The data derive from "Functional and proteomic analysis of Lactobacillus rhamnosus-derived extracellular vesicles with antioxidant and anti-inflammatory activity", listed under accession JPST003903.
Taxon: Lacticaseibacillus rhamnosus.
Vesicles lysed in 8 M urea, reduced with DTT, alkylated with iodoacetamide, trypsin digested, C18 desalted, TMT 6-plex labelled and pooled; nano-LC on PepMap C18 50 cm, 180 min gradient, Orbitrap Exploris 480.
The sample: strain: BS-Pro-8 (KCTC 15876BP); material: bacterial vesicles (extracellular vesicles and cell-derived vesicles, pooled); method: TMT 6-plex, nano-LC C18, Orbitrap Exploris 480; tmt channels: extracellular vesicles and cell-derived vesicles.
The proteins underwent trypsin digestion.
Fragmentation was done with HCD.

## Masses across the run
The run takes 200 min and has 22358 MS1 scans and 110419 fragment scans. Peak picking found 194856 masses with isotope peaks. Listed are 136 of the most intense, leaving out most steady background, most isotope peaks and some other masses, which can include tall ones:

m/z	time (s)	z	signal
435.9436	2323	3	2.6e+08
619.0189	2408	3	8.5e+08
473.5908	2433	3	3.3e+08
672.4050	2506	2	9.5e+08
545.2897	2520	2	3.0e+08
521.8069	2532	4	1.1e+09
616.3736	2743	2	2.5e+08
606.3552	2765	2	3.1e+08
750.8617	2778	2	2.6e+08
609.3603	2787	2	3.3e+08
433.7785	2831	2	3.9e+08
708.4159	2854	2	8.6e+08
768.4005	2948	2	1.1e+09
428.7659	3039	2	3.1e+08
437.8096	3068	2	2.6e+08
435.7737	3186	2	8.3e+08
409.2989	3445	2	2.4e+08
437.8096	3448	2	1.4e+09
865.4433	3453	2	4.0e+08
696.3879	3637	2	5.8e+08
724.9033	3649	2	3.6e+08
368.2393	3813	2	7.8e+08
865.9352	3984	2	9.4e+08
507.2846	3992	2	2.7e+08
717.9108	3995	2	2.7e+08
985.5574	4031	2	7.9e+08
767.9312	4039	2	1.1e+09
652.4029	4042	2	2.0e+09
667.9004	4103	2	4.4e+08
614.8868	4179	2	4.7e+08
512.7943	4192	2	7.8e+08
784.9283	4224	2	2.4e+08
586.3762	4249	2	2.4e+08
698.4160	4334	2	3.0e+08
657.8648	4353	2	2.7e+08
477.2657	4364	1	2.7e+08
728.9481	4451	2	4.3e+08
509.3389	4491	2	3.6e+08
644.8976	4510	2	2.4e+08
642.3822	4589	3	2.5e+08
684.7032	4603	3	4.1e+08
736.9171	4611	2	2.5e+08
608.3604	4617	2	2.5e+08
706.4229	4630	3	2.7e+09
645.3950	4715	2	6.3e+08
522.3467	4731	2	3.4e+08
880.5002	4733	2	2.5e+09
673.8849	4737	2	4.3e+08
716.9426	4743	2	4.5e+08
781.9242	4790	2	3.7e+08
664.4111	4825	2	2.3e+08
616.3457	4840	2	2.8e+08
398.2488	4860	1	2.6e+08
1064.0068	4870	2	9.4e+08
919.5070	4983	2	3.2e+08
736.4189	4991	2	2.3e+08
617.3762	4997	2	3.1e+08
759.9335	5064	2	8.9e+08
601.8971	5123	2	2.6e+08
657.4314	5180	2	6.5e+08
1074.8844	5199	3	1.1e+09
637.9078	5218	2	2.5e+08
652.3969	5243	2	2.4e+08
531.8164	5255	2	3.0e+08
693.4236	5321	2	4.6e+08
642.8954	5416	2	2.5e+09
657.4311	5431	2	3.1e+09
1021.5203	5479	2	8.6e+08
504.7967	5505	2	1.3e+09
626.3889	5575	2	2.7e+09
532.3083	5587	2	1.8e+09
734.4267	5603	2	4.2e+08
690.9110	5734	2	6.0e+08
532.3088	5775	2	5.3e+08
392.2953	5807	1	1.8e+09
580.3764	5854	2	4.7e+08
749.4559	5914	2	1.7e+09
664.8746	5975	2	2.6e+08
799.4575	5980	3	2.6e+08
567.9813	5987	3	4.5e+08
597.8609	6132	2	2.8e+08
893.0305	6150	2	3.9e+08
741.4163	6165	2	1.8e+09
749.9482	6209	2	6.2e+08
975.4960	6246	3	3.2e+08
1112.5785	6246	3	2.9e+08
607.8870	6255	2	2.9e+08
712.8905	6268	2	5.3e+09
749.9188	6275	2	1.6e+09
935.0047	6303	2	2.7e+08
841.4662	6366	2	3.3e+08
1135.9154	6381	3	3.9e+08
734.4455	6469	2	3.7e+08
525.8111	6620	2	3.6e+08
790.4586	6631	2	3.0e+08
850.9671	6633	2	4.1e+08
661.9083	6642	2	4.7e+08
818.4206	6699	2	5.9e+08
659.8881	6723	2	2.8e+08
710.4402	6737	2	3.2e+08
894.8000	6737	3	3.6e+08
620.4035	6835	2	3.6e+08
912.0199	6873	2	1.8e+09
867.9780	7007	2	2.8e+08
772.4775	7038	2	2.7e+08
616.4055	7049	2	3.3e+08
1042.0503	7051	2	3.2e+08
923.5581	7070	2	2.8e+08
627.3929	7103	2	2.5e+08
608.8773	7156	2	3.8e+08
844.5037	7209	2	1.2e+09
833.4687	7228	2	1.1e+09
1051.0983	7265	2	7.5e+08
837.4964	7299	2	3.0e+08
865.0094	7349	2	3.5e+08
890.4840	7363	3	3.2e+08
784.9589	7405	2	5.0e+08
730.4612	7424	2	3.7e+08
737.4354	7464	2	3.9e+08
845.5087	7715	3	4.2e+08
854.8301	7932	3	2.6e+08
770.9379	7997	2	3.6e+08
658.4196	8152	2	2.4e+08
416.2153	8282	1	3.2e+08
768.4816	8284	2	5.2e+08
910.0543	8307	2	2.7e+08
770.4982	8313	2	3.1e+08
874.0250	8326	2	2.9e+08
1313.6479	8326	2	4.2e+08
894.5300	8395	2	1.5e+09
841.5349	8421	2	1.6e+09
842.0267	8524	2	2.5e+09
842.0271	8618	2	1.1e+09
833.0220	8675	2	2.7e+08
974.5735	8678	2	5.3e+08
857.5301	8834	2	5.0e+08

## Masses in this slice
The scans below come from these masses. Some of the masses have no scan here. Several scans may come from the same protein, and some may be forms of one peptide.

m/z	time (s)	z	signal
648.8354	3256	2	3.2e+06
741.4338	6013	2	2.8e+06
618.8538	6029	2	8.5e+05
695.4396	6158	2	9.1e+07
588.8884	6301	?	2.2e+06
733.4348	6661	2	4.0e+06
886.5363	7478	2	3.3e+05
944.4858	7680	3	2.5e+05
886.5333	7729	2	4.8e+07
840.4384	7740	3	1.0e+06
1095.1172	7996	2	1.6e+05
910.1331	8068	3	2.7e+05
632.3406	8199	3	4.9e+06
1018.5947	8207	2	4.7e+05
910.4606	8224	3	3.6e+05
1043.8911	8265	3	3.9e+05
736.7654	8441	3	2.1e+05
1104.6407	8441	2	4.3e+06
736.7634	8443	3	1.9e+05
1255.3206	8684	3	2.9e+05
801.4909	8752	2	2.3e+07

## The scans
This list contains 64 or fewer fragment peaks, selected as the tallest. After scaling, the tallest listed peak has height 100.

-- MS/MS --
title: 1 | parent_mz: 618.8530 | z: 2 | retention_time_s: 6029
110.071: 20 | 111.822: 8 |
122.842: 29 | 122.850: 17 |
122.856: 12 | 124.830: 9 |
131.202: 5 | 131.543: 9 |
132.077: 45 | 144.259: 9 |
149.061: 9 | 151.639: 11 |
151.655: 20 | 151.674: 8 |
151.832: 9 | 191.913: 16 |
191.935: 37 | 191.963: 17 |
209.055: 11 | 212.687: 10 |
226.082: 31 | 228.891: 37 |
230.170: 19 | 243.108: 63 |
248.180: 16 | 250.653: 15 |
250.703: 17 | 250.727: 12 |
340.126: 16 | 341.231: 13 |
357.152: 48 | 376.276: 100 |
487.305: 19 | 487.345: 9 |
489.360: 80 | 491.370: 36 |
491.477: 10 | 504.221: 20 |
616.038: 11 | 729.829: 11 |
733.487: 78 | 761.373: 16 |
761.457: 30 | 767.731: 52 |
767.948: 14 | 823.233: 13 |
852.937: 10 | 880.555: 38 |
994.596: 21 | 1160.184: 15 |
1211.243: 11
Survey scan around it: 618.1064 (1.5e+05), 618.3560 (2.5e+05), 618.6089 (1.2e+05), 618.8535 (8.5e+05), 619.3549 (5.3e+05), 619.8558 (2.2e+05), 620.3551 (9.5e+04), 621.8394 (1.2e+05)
Likeliest peptide: NQNFLMIK[+229.1629] (prob. 0.98)
From: Uncharacterized protein (HWN39_02160, A0A7Y7QDX8)
Ion assignments:
| m/z | ion |
|---|---|
| 376.276 | y1 |
| 489.360 | y2 |
| 733.487 | y4 |
| 243.108 | b2 |
| 357.152 | b3 |
| 880.555 | y5 |
| 226.082 | b2-NH3 |
| 994.596 | y6 |
| 504.221 | b4 |
| 230.170 | tag ion |
| 340.126 | b3-NH3 |

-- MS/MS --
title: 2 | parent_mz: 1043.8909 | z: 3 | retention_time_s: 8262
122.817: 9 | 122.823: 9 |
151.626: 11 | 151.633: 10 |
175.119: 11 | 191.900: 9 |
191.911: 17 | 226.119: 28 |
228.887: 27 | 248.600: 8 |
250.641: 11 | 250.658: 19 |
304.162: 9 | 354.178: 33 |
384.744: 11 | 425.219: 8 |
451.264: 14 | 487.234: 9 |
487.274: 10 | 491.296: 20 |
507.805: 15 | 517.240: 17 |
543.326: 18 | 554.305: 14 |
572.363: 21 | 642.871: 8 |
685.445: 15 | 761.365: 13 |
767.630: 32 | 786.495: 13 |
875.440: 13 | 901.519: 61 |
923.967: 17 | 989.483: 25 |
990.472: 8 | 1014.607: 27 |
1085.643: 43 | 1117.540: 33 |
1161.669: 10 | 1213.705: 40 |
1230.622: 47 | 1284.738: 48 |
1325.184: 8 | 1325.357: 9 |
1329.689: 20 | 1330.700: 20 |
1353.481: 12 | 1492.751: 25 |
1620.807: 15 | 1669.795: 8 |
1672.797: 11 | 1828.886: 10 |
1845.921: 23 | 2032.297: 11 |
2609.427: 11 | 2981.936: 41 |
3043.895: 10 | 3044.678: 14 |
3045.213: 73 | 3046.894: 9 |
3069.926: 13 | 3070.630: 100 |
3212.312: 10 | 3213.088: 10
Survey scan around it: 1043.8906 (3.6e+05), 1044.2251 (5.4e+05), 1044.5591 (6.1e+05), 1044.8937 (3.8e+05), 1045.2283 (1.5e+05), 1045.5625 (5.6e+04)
Likeliest peptide: [+229.1629]-TIQLTDLAQAPQQYVLQNSYAHLER (prob. 0.99)
From: MBL fold hydrolase (CYJ91_04455, A0AAP8J220)
Ion assignments:
| m/z | ion |
|---|---|
| 901.519 | b6 |
| 1284.738 | b10 |
| 1230.622 | y10 |
| 1085.643 | b8 |
| 1213.705 | b9 |
| 1117.540 | y9 |
| 354.178 | int. PQQ |
| 1014.607 | b7 |
| 989.483 | y8 |
| 1492.751 | y12 |
| 1845.921 | y15 |
| 572.363 | b3 |
| 1330.700 | y11 13C |
| 1329.689 | y11 |
| 517.240 | int. PQQY |
| 1620.807 | y13 |
| 685.445 | b4 |
| 554.305 | y4 |
| 875.440 | y7 |
| 786.495 | b5 |
| 175.119 | y1 |
| 1828.886 | y15-NH3 |
| 304.162 | y2 |

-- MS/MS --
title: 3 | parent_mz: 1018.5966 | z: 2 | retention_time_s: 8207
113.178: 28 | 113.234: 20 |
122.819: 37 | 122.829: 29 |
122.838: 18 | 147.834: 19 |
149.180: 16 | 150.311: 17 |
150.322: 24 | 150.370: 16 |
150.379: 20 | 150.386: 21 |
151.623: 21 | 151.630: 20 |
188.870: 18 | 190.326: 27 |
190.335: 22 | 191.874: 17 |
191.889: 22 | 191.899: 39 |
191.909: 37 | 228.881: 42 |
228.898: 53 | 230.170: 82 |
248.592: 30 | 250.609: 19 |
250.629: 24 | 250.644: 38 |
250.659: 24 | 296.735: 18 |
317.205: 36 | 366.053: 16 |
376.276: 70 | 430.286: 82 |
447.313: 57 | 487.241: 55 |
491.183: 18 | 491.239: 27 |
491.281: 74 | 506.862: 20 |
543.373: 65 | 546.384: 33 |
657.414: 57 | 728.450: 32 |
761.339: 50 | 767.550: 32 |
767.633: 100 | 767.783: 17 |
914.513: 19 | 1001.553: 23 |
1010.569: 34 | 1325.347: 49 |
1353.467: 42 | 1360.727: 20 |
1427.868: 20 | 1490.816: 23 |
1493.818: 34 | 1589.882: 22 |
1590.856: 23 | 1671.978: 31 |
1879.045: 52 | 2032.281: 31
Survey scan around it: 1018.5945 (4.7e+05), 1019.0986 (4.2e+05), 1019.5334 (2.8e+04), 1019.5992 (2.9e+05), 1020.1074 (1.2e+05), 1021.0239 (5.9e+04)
Likeliest peptide: [+229.1629]-SLINAGESFQTLVAK[+229.1629] (prob. 0.99)
From: Fatty acid-binding protein DegV (BWR10_05810, A0AAX0K373)
Ion assignments:
| m/z | ion |
|---|---|
| 430.286 | b2 |
| 230.170 | tag ion |
| 376.276 | y1 |
| 543.373 | b3 |
| 657.414 | b4 |
| 447.313 | y2 |
| 317.205 | b1 |
| 1493.818 | y12 |
| 546.384 | y3 |
| 728.450 | b5 |
| 1490.816 | b12 |
| 1001.553 | b8 |
| 1589.882 | b13 |
| 914.513 | b7 |

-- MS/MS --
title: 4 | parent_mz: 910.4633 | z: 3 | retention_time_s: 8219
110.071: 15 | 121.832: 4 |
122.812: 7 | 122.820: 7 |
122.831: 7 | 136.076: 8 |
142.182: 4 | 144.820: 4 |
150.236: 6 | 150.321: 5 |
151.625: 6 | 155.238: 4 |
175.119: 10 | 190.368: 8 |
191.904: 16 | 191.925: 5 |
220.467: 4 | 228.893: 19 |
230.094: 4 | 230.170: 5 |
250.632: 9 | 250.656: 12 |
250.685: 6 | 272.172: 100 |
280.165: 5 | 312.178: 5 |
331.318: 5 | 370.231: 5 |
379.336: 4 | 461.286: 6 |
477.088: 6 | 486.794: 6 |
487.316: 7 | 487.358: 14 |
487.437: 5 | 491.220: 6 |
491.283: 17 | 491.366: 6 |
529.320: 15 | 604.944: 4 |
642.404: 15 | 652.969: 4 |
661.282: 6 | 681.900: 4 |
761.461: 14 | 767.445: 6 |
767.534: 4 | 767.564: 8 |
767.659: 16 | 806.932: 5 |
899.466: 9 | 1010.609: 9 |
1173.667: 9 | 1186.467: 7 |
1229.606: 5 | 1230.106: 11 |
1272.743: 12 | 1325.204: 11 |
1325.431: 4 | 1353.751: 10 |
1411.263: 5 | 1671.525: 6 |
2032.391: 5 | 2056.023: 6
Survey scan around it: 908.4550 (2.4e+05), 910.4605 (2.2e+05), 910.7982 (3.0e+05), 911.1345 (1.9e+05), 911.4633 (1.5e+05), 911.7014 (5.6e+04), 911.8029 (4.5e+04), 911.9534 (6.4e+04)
Likeliest peptide: [+229.1629]-LADLPISAYVHSN[+0.9840]GEPLGDYDPR (prob. 0.85)
From: MBL fold hydrolase (CYJ91_04455, A0AAP8J220)
Ion assignments:
| m/z | ion |
|---|---|
| 272.172 | y2 |
| 642.404 | b4 |
| 529.320 | b3 |
| 110.071 | immonium H |
| 1272.743 | b10 |
| 1230.106 | b21^2+ 13C |
| 175.119 | y1 |
| 1173.667 | b9 |
| 1010.609 | b8 |
| 899.466 | b15^2+ |
| 136.076 | immonium Y |
| 661.282 | int. PLGDYD |
| 1229.606 | b21^2+ |
| 230.170 | tag ion |

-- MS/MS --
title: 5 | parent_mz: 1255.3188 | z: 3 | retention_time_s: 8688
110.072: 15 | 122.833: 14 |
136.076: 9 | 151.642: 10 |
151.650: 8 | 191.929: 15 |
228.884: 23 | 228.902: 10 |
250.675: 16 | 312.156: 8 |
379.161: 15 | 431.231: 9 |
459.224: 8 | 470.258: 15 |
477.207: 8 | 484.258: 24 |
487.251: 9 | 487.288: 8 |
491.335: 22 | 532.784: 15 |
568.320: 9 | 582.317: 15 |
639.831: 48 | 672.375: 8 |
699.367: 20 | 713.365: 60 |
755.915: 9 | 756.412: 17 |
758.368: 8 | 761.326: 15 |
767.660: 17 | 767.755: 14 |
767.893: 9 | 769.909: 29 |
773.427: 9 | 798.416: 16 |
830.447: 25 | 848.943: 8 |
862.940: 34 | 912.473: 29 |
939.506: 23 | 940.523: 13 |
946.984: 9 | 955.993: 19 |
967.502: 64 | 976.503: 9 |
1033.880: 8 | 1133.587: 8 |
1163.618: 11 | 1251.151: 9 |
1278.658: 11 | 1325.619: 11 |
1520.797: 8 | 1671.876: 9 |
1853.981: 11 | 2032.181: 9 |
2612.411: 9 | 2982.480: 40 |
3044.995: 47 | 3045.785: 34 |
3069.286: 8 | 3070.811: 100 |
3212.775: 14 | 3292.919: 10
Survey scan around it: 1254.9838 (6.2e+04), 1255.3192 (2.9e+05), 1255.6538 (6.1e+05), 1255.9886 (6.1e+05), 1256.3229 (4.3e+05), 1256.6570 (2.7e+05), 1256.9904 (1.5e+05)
Likeliest peptide: [+229.1629]-IEEATGHPVDFIGEVSPSLGVHTGPGLIGATVQSY (prob. 0.90)
From: Fatty acid-binding protein DegV (BWR10_05810, A0AAX0K373)
Ion assignments:
| m/z | ion |
|---|---|
| 967.502 | b7 |
| 713.365 | b11^2+ |
| 639.831 | b10^2+ |
| 862.940 | b14^2+ |
| 912.473 | b15^2+ |
| 769.909 | b12^2+ |
| 830.447 | b6 |
| 484.258 | b7^2+ |
| 939.506 | a7 |
| 955.993 | b16^2+ |
| 798.416 | b13^2+ |
| 110.072 | immonium H |
| 532.784 | b8^2+ |
| 379.161 | y3-H2O |
| 582.317 | b9^2+ |
| 1853.981 | y19 |
| 1278.658 | b10 |
| 1163.618 | b9 |
| 1251.151 | b22^2+ |
| 773.427 | b5 |
| 946.984 | b16-H2O^2+ |
| 136.076 | immonium Y |
| 1520.797 | b12-H2O |
| 459.224 | int. PVDF |
| 312.156 | int. PVD |
| 672.375 | b4 |

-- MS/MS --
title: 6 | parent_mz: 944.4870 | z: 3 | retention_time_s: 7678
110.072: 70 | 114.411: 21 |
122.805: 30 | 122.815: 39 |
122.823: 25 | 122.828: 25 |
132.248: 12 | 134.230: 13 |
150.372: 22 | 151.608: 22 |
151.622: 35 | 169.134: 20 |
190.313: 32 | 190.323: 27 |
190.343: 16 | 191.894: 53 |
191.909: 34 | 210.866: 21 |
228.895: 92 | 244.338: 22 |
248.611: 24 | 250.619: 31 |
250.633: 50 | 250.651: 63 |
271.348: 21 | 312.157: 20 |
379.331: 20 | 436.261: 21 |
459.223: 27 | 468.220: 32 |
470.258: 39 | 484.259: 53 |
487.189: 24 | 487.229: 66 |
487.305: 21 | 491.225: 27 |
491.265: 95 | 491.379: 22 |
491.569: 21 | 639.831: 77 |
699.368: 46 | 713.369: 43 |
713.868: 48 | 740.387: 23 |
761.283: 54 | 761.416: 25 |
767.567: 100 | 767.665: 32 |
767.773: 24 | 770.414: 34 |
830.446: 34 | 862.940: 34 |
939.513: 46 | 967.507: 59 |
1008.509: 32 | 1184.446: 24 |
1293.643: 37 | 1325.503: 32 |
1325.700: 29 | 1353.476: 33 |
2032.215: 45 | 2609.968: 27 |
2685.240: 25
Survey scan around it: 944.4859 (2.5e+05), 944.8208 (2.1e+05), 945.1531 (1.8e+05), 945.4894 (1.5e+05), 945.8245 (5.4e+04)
Compared with scan 5, the neutral mass is about 932.50 Da lighter. The peaks in common include that scan's b6, b7, b7^2+, b10^2+, b11^2+ and b14^2+.
Likeliest peptide: [+229.1629]-IEEATGHPVDFIGEVSPSLGVHTGPG (prob. 0.90)
From: Fatty acid-binding protein DegV (BWR10_05810, A0AAX0K373)
Ion assignments:
| m/z | ion |
|---|---|
| 639.831 | b10^2+ |
| 110.072 | immonium H |
| 967.507 | b7 |
| 484.259 | b7^2+ |
| 713.868 | b11^2+ 13C |
| 939.513 | a7 |
| 713.369 | b11^2+ |
| 1293.643 | y14 |
| 830.446 | b6 |
| 862.940 | b14^2+ |
| 468.220 | y5 |
| 1008.509 | y11 |
| 459.223 | int. PVDF |
| 312.157 | int. PVD |

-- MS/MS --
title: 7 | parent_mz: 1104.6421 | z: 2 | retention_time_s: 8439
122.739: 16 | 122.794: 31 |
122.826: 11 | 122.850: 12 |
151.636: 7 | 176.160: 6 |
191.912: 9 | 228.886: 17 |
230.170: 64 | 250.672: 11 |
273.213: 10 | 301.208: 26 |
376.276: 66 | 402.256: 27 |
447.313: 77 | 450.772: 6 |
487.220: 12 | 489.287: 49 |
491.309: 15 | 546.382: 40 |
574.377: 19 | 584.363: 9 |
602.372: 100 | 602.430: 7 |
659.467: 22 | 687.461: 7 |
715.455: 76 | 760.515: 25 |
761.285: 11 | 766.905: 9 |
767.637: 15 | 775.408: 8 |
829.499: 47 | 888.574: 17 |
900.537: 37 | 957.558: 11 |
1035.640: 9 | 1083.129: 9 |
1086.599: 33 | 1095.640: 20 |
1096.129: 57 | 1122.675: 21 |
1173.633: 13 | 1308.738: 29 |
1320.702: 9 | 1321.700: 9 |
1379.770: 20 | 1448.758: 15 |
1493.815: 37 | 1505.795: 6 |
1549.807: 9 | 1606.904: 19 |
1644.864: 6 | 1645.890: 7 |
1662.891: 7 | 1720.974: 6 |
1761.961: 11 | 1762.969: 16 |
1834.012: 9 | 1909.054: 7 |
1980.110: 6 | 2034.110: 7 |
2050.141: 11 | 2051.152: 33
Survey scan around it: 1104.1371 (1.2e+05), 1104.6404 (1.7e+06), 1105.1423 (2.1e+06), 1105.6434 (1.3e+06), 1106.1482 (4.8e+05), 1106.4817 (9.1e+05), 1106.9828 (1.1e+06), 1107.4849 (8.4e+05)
Against scan 3, this peptide measures about 172.09 Da heavier. Recurring here: scan 3's y1, y2, y3 and y12. Moved by the same mass: scan 3's b1 to 489.287 (b3 here), b2 to 602.372 (b4 here), b3 to 715.455 (b5 here), b4 to 829.499 (b6 here), b5 to 900.537 (b7 here).
Likeliest peptide: [+229.1629]-ATSLINAGESFQTLVAK[+229.1629] (prob. 0.99)
From: Fatty acid-binding protein DegV (BWR10_05810, A0AAX0K373)
Ion assignments:
| m/z | ion |
|---|---|
| 602.372 | b4 |
| 447.313 | y2 |
| 715.455 | b5 |
| 376.276 | y1 |
| 230.170 | tag ion |
| 1096.129 | precursor-NH3^2+ |
| 489.287 | b3 |
| 829.499 | b6 |
| 546.382 | y3 |
| 900.537 | b7 |
| 1493.815 | y12 |
| 1086.599 | b9 |
| 1308.738 | y10 |
| 402.256 | b2 |
| 301.208 | b1 |
| 760.515 | y5 |
| 659.467 | y4 |
| 1122.675 | y8 |
| 1095.640 | precursor-H2O^2+ |
| 1379.770 | y11 |
| 574.377 | a4 |
| 1606.904 | y13 |
| 888.574 | y6 |
| 1762.969 | b15 13C |
| 1448.758 | b12 |
| 1173.633 | b10 |
| 957.558 | b8 |
| 1761.961 | b15 |
| 273.213 | a1 |
| 1321.700 | b11 13C |
| 584.363 | b4-H2O |
| 1035.640 | y7 |
| 1320.702 | b11 |
| 1549.807 | b13 |
| 687.461 | a5 |
| 1662.891 | b14 |

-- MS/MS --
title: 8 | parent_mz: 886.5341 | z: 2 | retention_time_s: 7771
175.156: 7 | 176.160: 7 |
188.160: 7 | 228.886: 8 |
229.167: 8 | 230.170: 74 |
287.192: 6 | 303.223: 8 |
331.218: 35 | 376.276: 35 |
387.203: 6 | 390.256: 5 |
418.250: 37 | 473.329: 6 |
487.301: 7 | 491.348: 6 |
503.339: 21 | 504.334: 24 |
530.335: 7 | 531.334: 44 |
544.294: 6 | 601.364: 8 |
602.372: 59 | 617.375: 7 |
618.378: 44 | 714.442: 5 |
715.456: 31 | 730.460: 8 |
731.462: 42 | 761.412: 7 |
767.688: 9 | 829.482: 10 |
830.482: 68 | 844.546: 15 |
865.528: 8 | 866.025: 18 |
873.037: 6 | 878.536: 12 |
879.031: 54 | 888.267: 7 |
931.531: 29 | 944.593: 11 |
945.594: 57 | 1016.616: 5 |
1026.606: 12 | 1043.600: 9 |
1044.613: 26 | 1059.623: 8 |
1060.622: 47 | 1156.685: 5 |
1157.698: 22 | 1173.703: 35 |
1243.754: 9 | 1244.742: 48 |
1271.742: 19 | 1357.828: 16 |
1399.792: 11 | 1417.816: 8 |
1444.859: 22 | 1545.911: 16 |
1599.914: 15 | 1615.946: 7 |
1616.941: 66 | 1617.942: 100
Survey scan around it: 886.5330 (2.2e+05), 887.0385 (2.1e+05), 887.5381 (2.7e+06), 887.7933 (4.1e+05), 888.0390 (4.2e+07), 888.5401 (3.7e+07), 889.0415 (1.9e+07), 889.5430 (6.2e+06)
Likeliest peptide: [+229.1629]-IAILVDSGSDVPK[+229.1629] (prob. 0.60)
From: Fatty acid-binding protein DegV (BWR10_05810, A0AAX0K373), if the peptide is right
Ion assignments:
| m/z | ion |
|---|---|
| 230.170 | tag ion |
| 376.276 | y1 |
| 473.329 | y2 |

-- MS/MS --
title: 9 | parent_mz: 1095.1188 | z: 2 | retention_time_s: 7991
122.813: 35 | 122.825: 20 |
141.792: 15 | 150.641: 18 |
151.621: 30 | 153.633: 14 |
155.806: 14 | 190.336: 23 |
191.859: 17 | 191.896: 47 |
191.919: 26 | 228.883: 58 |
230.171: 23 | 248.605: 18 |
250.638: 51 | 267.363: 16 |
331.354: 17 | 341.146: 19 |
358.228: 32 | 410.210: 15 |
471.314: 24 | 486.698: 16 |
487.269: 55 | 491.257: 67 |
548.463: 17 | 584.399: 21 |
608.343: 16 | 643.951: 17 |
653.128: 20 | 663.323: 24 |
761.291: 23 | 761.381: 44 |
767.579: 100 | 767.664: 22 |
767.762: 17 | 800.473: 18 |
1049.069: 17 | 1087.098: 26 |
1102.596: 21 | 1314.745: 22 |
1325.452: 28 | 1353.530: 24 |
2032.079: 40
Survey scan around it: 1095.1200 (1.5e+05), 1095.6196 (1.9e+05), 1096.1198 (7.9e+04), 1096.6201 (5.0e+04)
Likeliest peptide: [+229.1629]-QLLTDSSQLVVINPYNR (prob. 0.85)
From: MBL fold hydrolase (CYJ91_04455, A0AAP8J220)
Ion assignments:
| m/z | ion |
|---|---|
| 358.228 | b1 |
| 663.323 | y5 |
| 471.314 | b2 |
| 230.171 | tag ion |
| 1314.745 | b10 |
| 1102.596 | b8 |
| 584.399 | b3 |
| 800.473 | b5 |
| 608.343 | y10^2+ |

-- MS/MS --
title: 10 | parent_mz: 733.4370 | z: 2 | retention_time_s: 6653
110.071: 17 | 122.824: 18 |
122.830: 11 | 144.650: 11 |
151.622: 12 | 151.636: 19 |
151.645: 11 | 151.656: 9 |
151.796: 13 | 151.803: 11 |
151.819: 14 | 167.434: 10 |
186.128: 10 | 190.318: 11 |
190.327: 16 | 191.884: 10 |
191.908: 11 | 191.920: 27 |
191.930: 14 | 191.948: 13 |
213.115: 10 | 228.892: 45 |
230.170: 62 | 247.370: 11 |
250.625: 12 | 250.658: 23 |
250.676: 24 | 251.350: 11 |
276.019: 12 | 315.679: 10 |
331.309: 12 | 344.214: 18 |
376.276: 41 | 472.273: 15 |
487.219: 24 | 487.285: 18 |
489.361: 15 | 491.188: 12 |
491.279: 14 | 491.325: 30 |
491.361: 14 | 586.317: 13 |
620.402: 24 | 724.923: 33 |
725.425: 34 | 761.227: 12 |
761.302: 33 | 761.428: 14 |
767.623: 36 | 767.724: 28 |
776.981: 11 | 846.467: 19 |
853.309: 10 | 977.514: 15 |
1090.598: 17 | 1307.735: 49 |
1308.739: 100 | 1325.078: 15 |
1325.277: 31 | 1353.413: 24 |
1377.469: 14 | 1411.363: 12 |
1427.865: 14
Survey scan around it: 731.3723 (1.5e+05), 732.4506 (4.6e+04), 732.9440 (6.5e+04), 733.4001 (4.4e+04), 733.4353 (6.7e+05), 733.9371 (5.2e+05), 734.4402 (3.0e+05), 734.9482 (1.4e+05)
Against scan 1, this peptide measures about 229.17 Da heavier. Shared peaks include that scan's y1 and y2. Shifted by that mass: that scan's b2 to 472.273, b3 to 586.317.
Likeliest peptide: [+229.1629]-NQNFLMIK[+229.1629] (prob. 0.99)
From: Uncharacterized protein (HWN39_02160, A0A7Y7QDX8)
Ion assignments:
| m/z | ion |
|---|---|
| 230.170 | tag ion |
| 376.276 | y1 |
| 725.425 | precursor-NH3^2+ 13C |
| 724.923 | precursor-NH3^2+ |
| 620.402 | y3 |
| 846.467 | b5 |
| 344.214 | b1 |
| 1090.598 | b7 |
| 977.514 | b6 |
| 472.273 | b2 |
| 489.361 | y2 |
| 586.317 | b3 |

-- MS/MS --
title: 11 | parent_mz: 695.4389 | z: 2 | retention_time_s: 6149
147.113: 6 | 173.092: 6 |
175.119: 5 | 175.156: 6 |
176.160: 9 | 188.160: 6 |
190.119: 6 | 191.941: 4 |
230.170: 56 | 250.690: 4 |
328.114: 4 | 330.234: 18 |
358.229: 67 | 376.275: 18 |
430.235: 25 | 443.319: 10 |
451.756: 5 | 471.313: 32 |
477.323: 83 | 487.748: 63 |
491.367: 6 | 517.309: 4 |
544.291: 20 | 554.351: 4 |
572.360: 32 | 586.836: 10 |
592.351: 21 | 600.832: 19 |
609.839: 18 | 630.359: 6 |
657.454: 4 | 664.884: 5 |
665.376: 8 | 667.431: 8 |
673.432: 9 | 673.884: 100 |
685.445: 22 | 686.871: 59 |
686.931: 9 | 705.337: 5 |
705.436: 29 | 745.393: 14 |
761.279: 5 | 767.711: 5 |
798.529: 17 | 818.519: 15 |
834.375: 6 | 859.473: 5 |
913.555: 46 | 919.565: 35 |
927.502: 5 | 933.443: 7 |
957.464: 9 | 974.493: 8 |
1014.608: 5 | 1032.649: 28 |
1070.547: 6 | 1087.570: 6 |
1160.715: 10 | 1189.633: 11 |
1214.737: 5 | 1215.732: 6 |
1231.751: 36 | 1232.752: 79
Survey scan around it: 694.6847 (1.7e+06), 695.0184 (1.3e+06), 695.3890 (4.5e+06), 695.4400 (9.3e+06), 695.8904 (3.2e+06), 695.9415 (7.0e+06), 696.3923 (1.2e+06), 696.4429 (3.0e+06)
Likeliest peptide: [+229.1629]-QITILDTK[+229.1629] (prob. 0.99)
From: Fatty acid-binding protein DegV (BWR10_05810, A0AAX0K373)
Ion assignments:
| m/z | ion |
|---|---|
| 477.323 | y2 |
| 358.229 | b1 |
| 230.170 | tag ion |
| 913.555 | b6 |
| 919.565 | y6 |
| 572.360 | b3 |
| 471.313 | b2 |
| 705.436 | y4 |
| 1032.649 | y7 |
| 685.445 | b4 |
| 592.351 | y3 |
| 330.234 | a1 |
| 376.275 | y1 |
| 798.529 | b5 |
| 818.519 | y5 |
| 443.319 | a2 |
| 686.931 | precursor-NH3^2+ |
| 667.431 | b4-H2O |
| 1014.608 | b7 |
| 554.351 | b3-H2O |
| 657.454 | a4 |

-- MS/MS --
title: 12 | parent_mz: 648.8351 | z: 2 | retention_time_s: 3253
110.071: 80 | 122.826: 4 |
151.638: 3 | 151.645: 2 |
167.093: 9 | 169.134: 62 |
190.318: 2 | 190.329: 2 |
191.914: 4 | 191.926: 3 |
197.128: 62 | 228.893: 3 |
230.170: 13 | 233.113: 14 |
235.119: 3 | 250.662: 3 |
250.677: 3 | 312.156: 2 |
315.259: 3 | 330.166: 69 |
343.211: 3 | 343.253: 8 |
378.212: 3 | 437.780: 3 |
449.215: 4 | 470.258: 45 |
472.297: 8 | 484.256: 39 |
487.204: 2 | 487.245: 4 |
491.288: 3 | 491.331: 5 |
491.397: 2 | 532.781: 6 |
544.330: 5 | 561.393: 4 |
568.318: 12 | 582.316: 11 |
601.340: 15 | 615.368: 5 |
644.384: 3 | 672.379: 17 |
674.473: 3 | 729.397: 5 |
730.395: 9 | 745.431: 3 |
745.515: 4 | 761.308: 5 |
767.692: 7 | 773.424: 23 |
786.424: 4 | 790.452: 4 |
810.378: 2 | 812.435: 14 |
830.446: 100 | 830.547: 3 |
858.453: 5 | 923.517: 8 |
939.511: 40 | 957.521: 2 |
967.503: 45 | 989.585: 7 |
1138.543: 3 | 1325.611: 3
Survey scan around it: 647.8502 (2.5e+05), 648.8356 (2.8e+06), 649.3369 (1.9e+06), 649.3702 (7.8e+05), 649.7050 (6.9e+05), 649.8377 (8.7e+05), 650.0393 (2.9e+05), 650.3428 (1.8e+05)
Relative to scan 6, the neutral mass is about 1534.78 Da lighter. Shared peaks include scan 6's b6, b7 and b7^2+.
Likeliest peptide: [+229.1629]-IEEATGHPVD (prob. 0.99)
From: Fatty acid-binding protein DegV (BWR10_05810, A0AAX0K373)
Ion assignments:
| m/z | ion |
|---|---|
| 830.446 | b6 |
| 110.071 | immonium H |
| 330.166 | y3 |
| 169.134 | int. PV-CO |
| 197.128 | int. PV |
| 967.503 | b7 |
| 939.511 | a7 |
| 484.256 | b7^2+ |
| 773.424 | b5 |
| 672.379 | b4 |
| 601.340 | b3 |
| 233.113 | y2 |
| 812.435 | b6-H2O |
| 230.170 | tag ion |
| 582.316 | b9^2+ |
| 472.297 | b2 |
| 343.253 | b1 |
| 532.781 | b8^2+ |
| 449.215 | y4-H2O |
| 235.119 | int. HP |
| 315.259 | a1 |
| 745.431 | a5 |
| 644.384 | a4 |
| 312.156 | y3-H2O |

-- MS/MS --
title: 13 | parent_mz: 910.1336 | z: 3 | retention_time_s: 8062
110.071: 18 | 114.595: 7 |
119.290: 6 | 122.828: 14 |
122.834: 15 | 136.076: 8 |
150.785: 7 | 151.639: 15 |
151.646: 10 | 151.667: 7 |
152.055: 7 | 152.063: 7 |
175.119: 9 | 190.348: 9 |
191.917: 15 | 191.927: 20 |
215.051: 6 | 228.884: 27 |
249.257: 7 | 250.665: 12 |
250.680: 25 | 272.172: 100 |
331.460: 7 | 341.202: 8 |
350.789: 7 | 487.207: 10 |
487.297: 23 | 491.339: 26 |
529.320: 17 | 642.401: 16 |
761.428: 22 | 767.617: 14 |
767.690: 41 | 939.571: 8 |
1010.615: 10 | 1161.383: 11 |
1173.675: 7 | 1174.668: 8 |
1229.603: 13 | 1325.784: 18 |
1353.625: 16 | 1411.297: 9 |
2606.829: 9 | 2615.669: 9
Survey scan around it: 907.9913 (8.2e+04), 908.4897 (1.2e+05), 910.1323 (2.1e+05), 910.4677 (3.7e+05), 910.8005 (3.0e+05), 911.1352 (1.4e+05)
Against scan 4, the neutral mass is about 0.99 Da lighter. The peaks in common include scan 4's b3, b4, b8, b9, y1 and y2.
Likeliest peptide: [+229.1629]-LADLPISAYVHSNGEPLGDYDPR (prob. 0.90)
From: MBL fold hydrolase (CYJ91_04455, A0AAP8J220)
Ion assignments:
| m/z | ion |
|---|---|
| 272.172 | y2 |
| 110.071 | immonium H |
| 529.320 | b3 |
| 642.401 | b4 |
| 1010.615 | b8 |
| 175.119 | y1 |
| 939.571 | b7 |
| 1174.668 | b9 13C |
| 136.076 | immonium Y |
| 1173.675 | b9 |

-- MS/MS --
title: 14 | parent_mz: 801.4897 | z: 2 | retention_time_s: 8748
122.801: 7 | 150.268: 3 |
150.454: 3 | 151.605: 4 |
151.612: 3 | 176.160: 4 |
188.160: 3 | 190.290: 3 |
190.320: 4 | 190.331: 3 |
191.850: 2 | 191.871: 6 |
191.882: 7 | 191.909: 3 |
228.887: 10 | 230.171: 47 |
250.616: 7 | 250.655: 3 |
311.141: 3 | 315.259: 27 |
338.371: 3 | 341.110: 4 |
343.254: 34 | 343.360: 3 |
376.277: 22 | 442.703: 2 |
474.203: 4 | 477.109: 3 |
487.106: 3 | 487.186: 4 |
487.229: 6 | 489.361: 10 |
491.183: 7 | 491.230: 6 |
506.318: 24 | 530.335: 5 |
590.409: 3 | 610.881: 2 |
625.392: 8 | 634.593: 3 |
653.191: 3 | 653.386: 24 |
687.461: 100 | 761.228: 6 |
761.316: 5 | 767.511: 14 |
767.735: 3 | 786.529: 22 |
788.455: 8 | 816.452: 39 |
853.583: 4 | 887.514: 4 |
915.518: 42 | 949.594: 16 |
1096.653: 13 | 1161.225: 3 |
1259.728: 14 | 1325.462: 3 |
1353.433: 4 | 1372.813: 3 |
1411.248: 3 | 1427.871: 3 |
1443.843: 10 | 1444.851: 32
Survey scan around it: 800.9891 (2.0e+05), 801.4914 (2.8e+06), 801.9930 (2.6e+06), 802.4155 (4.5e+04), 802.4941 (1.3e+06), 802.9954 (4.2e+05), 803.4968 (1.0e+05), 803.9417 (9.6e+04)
Likeliest peptide: [+229.1629]-IYFYVPTLK[+229.1629] (prob. 0.99)
From: Fatty acid-binding protein DegV (BWR10_05810, A0AAX0K373)
Ion assignments:
| m/z | ion |
|---|---|
| 687.461 | y4 |
| 230.171 | tag ion |
| 915.518 | b5 |
| 816.452 | b4 |
| 343.254 | b1 |
| 315.259 | a1 |
| 653.386 | b3 |
| 506.318 | b2 |
| 786.529 | y5 |
| 376.277 | y1 |
| 949.594 | y6 |
| 1259.728 | y8 |
| 1096.653 | y7 |
| 489.361 | y2 |
| 625.392 | a3 |
| 788.455 | a4 |
| 474.203 | int. YFY |
| 590.409 | y3 |
| 311.141 | int. YF |

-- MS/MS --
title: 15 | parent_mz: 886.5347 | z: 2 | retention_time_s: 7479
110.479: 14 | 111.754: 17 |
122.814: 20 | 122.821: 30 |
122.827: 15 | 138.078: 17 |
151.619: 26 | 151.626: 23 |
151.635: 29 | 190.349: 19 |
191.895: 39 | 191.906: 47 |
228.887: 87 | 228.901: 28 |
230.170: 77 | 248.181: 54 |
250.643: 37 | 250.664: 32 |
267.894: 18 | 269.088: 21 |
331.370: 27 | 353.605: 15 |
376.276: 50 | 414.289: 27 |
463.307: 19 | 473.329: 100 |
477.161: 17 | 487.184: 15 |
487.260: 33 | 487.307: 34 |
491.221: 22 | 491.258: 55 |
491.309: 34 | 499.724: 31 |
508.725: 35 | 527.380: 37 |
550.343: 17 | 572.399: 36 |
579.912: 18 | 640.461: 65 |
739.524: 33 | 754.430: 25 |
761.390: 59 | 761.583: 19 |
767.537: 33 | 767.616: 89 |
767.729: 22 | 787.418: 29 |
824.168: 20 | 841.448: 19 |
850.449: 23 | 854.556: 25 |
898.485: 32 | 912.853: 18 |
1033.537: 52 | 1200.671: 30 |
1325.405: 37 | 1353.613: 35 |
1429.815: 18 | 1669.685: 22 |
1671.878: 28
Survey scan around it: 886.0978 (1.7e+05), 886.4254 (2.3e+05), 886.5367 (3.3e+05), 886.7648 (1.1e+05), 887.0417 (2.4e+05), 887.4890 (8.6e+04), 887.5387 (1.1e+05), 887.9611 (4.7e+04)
Likeliest peptide: [+229.1629]-IAILVDSGSDVPK[+229.1629] (prob. 0.99)
From: Fatty acid-binding protein DegV (BWR10_05810, A0AAX0K373)
Ion assignments:
| m/z | ion |
|---|---|
| 473.329 | y2 |
| 230.170 | tag ion |
| 640.461 | b4 |
| 1033.537 | y8 |
| 376.276 | y1 |
| 527.380 | b3 |
| 572.399 | y3 |
| 739.524 | b5 |
| 1200.671 | b10 |
| 414.289 | b2 |
| 854.556 | b6 |
| 1429.815 | y12 |

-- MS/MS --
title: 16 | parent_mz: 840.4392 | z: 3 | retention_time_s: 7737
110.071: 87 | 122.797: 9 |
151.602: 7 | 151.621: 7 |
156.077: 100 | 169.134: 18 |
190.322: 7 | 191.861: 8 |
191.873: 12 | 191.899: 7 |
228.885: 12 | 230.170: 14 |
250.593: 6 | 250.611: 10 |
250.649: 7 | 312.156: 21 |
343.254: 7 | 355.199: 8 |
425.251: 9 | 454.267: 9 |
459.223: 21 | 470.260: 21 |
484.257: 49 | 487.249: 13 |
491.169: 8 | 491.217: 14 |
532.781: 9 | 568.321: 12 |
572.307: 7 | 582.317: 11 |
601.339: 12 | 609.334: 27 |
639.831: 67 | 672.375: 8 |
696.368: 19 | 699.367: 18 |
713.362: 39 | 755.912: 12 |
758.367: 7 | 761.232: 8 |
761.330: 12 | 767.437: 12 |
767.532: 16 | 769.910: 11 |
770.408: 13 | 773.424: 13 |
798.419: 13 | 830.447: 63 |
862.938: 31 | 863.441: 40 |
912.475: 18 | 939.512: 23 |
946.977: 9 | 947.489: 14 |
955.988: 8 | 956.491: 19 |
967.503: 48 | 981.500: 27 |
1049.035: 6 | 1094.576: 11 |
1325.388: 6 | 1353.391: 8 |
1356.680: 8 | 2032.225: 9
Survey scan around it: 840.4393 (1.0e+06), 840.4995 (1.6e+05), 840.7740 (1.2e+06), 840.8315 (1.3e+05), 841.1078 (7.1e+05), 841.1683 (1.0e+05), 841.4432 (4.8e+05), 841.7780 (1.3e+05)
Relative to scan 6, the neutral mass is about 312.14 Da lighter. Recurring here: scan 6's b6, b7, b7^2+, b10^2+, b11^2+ and b14^2+. Moved by the same mass: scan 6's y5 to 156.077 (y1 here), y11 to 696.368 (y7 here), y14 to 981.500 (y10 here).
Likeliest peptide: [+229.1629]-IEEATGHPVDFIGEVSPSLGVH (prob. 0.99)
From: Fatty acid-binding protein DegV (BWR10_05810, A0AAX0K373)
Ion assignments:
| m/z | ion |
|---|---|
| 156.077 | y1 |
| 110.071 | immonium H |
| 639.831 | b10^2+ |
| 830.447 | b6 |
| 484.257 | b7^2+ |
| 967.503 | b7 |
| 863.441 | b14^2+ 13C |
| 713.362 | b11^2+ |
| 862.938 | b14^2+ |
| 981.500 | y10 |
| 609.334 | y6 |
| 939.512 | a7 |
| 312.156 | int. PVD |
| 459.223 | int. PVDF |
| 696.368 | y7 |
| 912.475 | b15^2+ |
| 230.170 | tag ion |
| 798.419 | b13^2+ |
| 770.408 | b12^2+ 13C |
| 773.424 | b5 |
| 601.339 | b3 |
| 1094.576 | y11 |
| 582.317 | b9^2+ |
| 769.910 | b12^2+ |
| 946.977 | b16-H2O^2+ |
| 532.781 | b8^2+ |
| 425.251 | y4 |
| 454.267 | int. PSLGV |
| 1356.680 | y13 |
| 672.375 | b4 |
| 355.199 | int. PSLG |
| 955.988 | b16^2+ |
| 343.254 | b1 |
| 572.307 | int. PVDFI |

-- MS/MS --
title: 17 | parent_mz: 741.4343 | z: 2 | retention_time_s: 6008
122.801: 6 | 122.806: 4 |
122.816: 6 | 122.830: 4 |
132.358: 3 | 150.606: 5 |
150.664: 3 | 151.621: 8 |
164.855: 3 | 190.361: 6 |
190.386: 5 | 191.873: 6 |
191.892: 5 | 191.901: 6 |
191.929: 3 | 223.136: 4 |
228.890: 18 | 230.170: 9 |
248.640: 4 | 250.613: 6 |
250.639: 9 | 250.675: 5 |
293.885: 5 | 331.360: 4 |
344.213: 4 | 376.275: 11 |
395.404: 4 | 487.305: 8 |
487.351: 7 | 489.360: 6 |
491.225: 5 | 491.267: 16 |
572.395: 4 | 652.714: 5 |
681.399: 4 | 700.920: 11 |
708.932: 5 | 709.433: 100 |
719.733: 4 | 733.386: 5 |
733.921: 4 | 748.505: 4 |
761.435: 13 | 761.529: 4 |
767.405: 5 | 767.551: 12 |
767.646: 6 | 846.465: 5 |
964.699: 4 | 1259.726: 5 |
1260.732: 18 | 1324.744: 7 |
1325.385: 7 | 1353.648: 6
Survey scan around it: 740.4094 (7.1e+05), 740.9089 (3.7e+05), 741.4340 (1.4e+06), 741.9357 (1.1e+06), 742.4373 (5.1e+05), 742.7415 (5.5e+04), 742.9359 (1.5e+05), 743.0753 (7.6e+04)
Against scan 10, this peptide measures about 15.99 Da heavier. Shared peaks include that scan's b1, b5, y1 and y2.
Likeliest peptide: [+229.1629]-NQNFLM[+15.9949]IK[+229.1629] (prob. 0.90)
From: Uncharacterized protein (HWN39_02160, A0A7Y7QDX8)
Ion assignments:
| m/z | ion |
|---|---|
| 709.433 | precursor-CH4SO^2+ |
| 376.275 | y1 |
| 230.170 | tag ion |
| 489.360 | y2 |
| 733.386 | b4 |
| 846.465 | b5 |
| 344.213 | b1 |
| 572.395 | y3-CH4SO |

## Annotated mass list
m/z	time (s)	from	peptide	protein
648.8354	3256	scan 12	[+229.1629]-IEEATGHPVD	Fatty acid-binding protein DegV (A0AAX0K373)
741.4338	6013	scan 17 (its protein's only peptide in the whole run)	[+229.1629]-NQNFLM[+15.9949]IK[+229.1629]	Uncharacterized protein (A0A7Y7QDX8) (rests on one peptide)
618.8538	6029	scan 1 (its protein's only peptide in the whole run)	NQNFLMIK[+229.1629]	Uncharacterized protein (A0A7Y7QDX8) (rests on one peptide)
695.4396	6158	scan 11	[+229.1629]-QITILDTK[+229.1629]	Fatty acid-binding protein DegV (A0AAX0K373)
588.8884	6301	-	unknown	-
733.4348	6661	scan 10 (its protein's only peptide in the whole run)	[+229.1629]-NQNFLMIK[+229.1629]	Uncharacterized protein (A0A7Y7QDX8) (rests on one peptide)
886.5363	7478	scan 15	[+229.1629]-IAILVDSGSDVPK[+229.1629]	Fatty acid-binding protein DegV (A0AAX0K373)
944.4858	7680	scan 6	[+229.1629]-IEEATGHPVDFIGEVSPSLGVHTGPG	Fatty acid-binding protein DegV (A0AAX0K373)
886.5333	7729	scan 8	[+229.1629]-IAILVDSGSDVPK[+229.1629] (uncertain)	Fatty acid-binding protein DegV (A0AAX0K373), if the peptide is right
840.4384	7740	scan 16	[+229.1629]-IEEATGHPVDFIGEVSPSLGVH	Fatty acid-binding protein DegV (A0AAX0K373)
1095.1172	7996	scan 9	[+229.1629]-QLLTDSSQLVVINPYNR	MBL fold hydrolase (A0AAP8J220)
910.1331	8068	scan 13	[+229.1629]-LADLPISAYVHSNGEPLGDYDPR	MBL fold hydrolase (A0AAP8J220)
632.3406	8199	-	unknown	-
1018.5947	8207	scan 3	[+229.1629]-SLINAGESFQTLVAK[+229.1629]	Fatty acid-binding protein DegV (A0AAX0K373)
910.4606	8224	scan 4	[+229.1629]-LADLPISAYVHSN[+0.9840]GEPLGDYDPR	MBL fold hydrolase (A0AAP8J220)
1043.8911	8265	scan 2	[+229.1629]-TIQLTDLAQAPQQYVLQNSYAHLER	MBL fold hydrolase (A0AAP8J220)
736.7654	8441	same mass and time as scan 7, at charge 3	[+229.1629]-ATSLINAGESFQTLVAK[+229.1629]	Fatty acid-binding protein DegV (A0AAX0K373)
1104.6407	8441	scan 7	[+229.1629]-ATSLINAGESFQTLVAK[+229.1629]	Fatty acid-binding protein DegV (A0AAX0K373)
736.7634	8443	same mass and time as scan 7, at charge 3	[+229.1629]-ATSLINAGESFQTLVAK[+229.1629]	Fatty acid-binding protein DegV (A0AAX0K373)
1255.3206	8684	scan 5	[+229.1629]-IEEATGHPVDFIGEVSPSLGVHTGPGLIGATVQSY	Fatty acid-binding protein DegV (A0AAX0K373)
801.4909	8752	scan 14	[+229.1629]-IYFYVPTLK[+229.1629]	Fatty acid-binding protein DegV (A0AAX0K373)

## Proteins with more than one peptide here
- Scans 2, 4, 9 and 13: 3 peptides of MBL fold hydrolase (CYJ91_04455, A0AAP8J220). These scans cover residues 224-240 and 284-331 of its 414 residues.
- Scans 3, 5, 6, 7, 11, 12, 14, 15 and 16: 9 peptides of Fatty acid-binding protein DegV (BWR10_05810, A0AAX0K373). These scans cover residues 5-17, 114-121, 134-150, 160-168 and 251-285 of its 285 residues. Scan 8 may belong here too.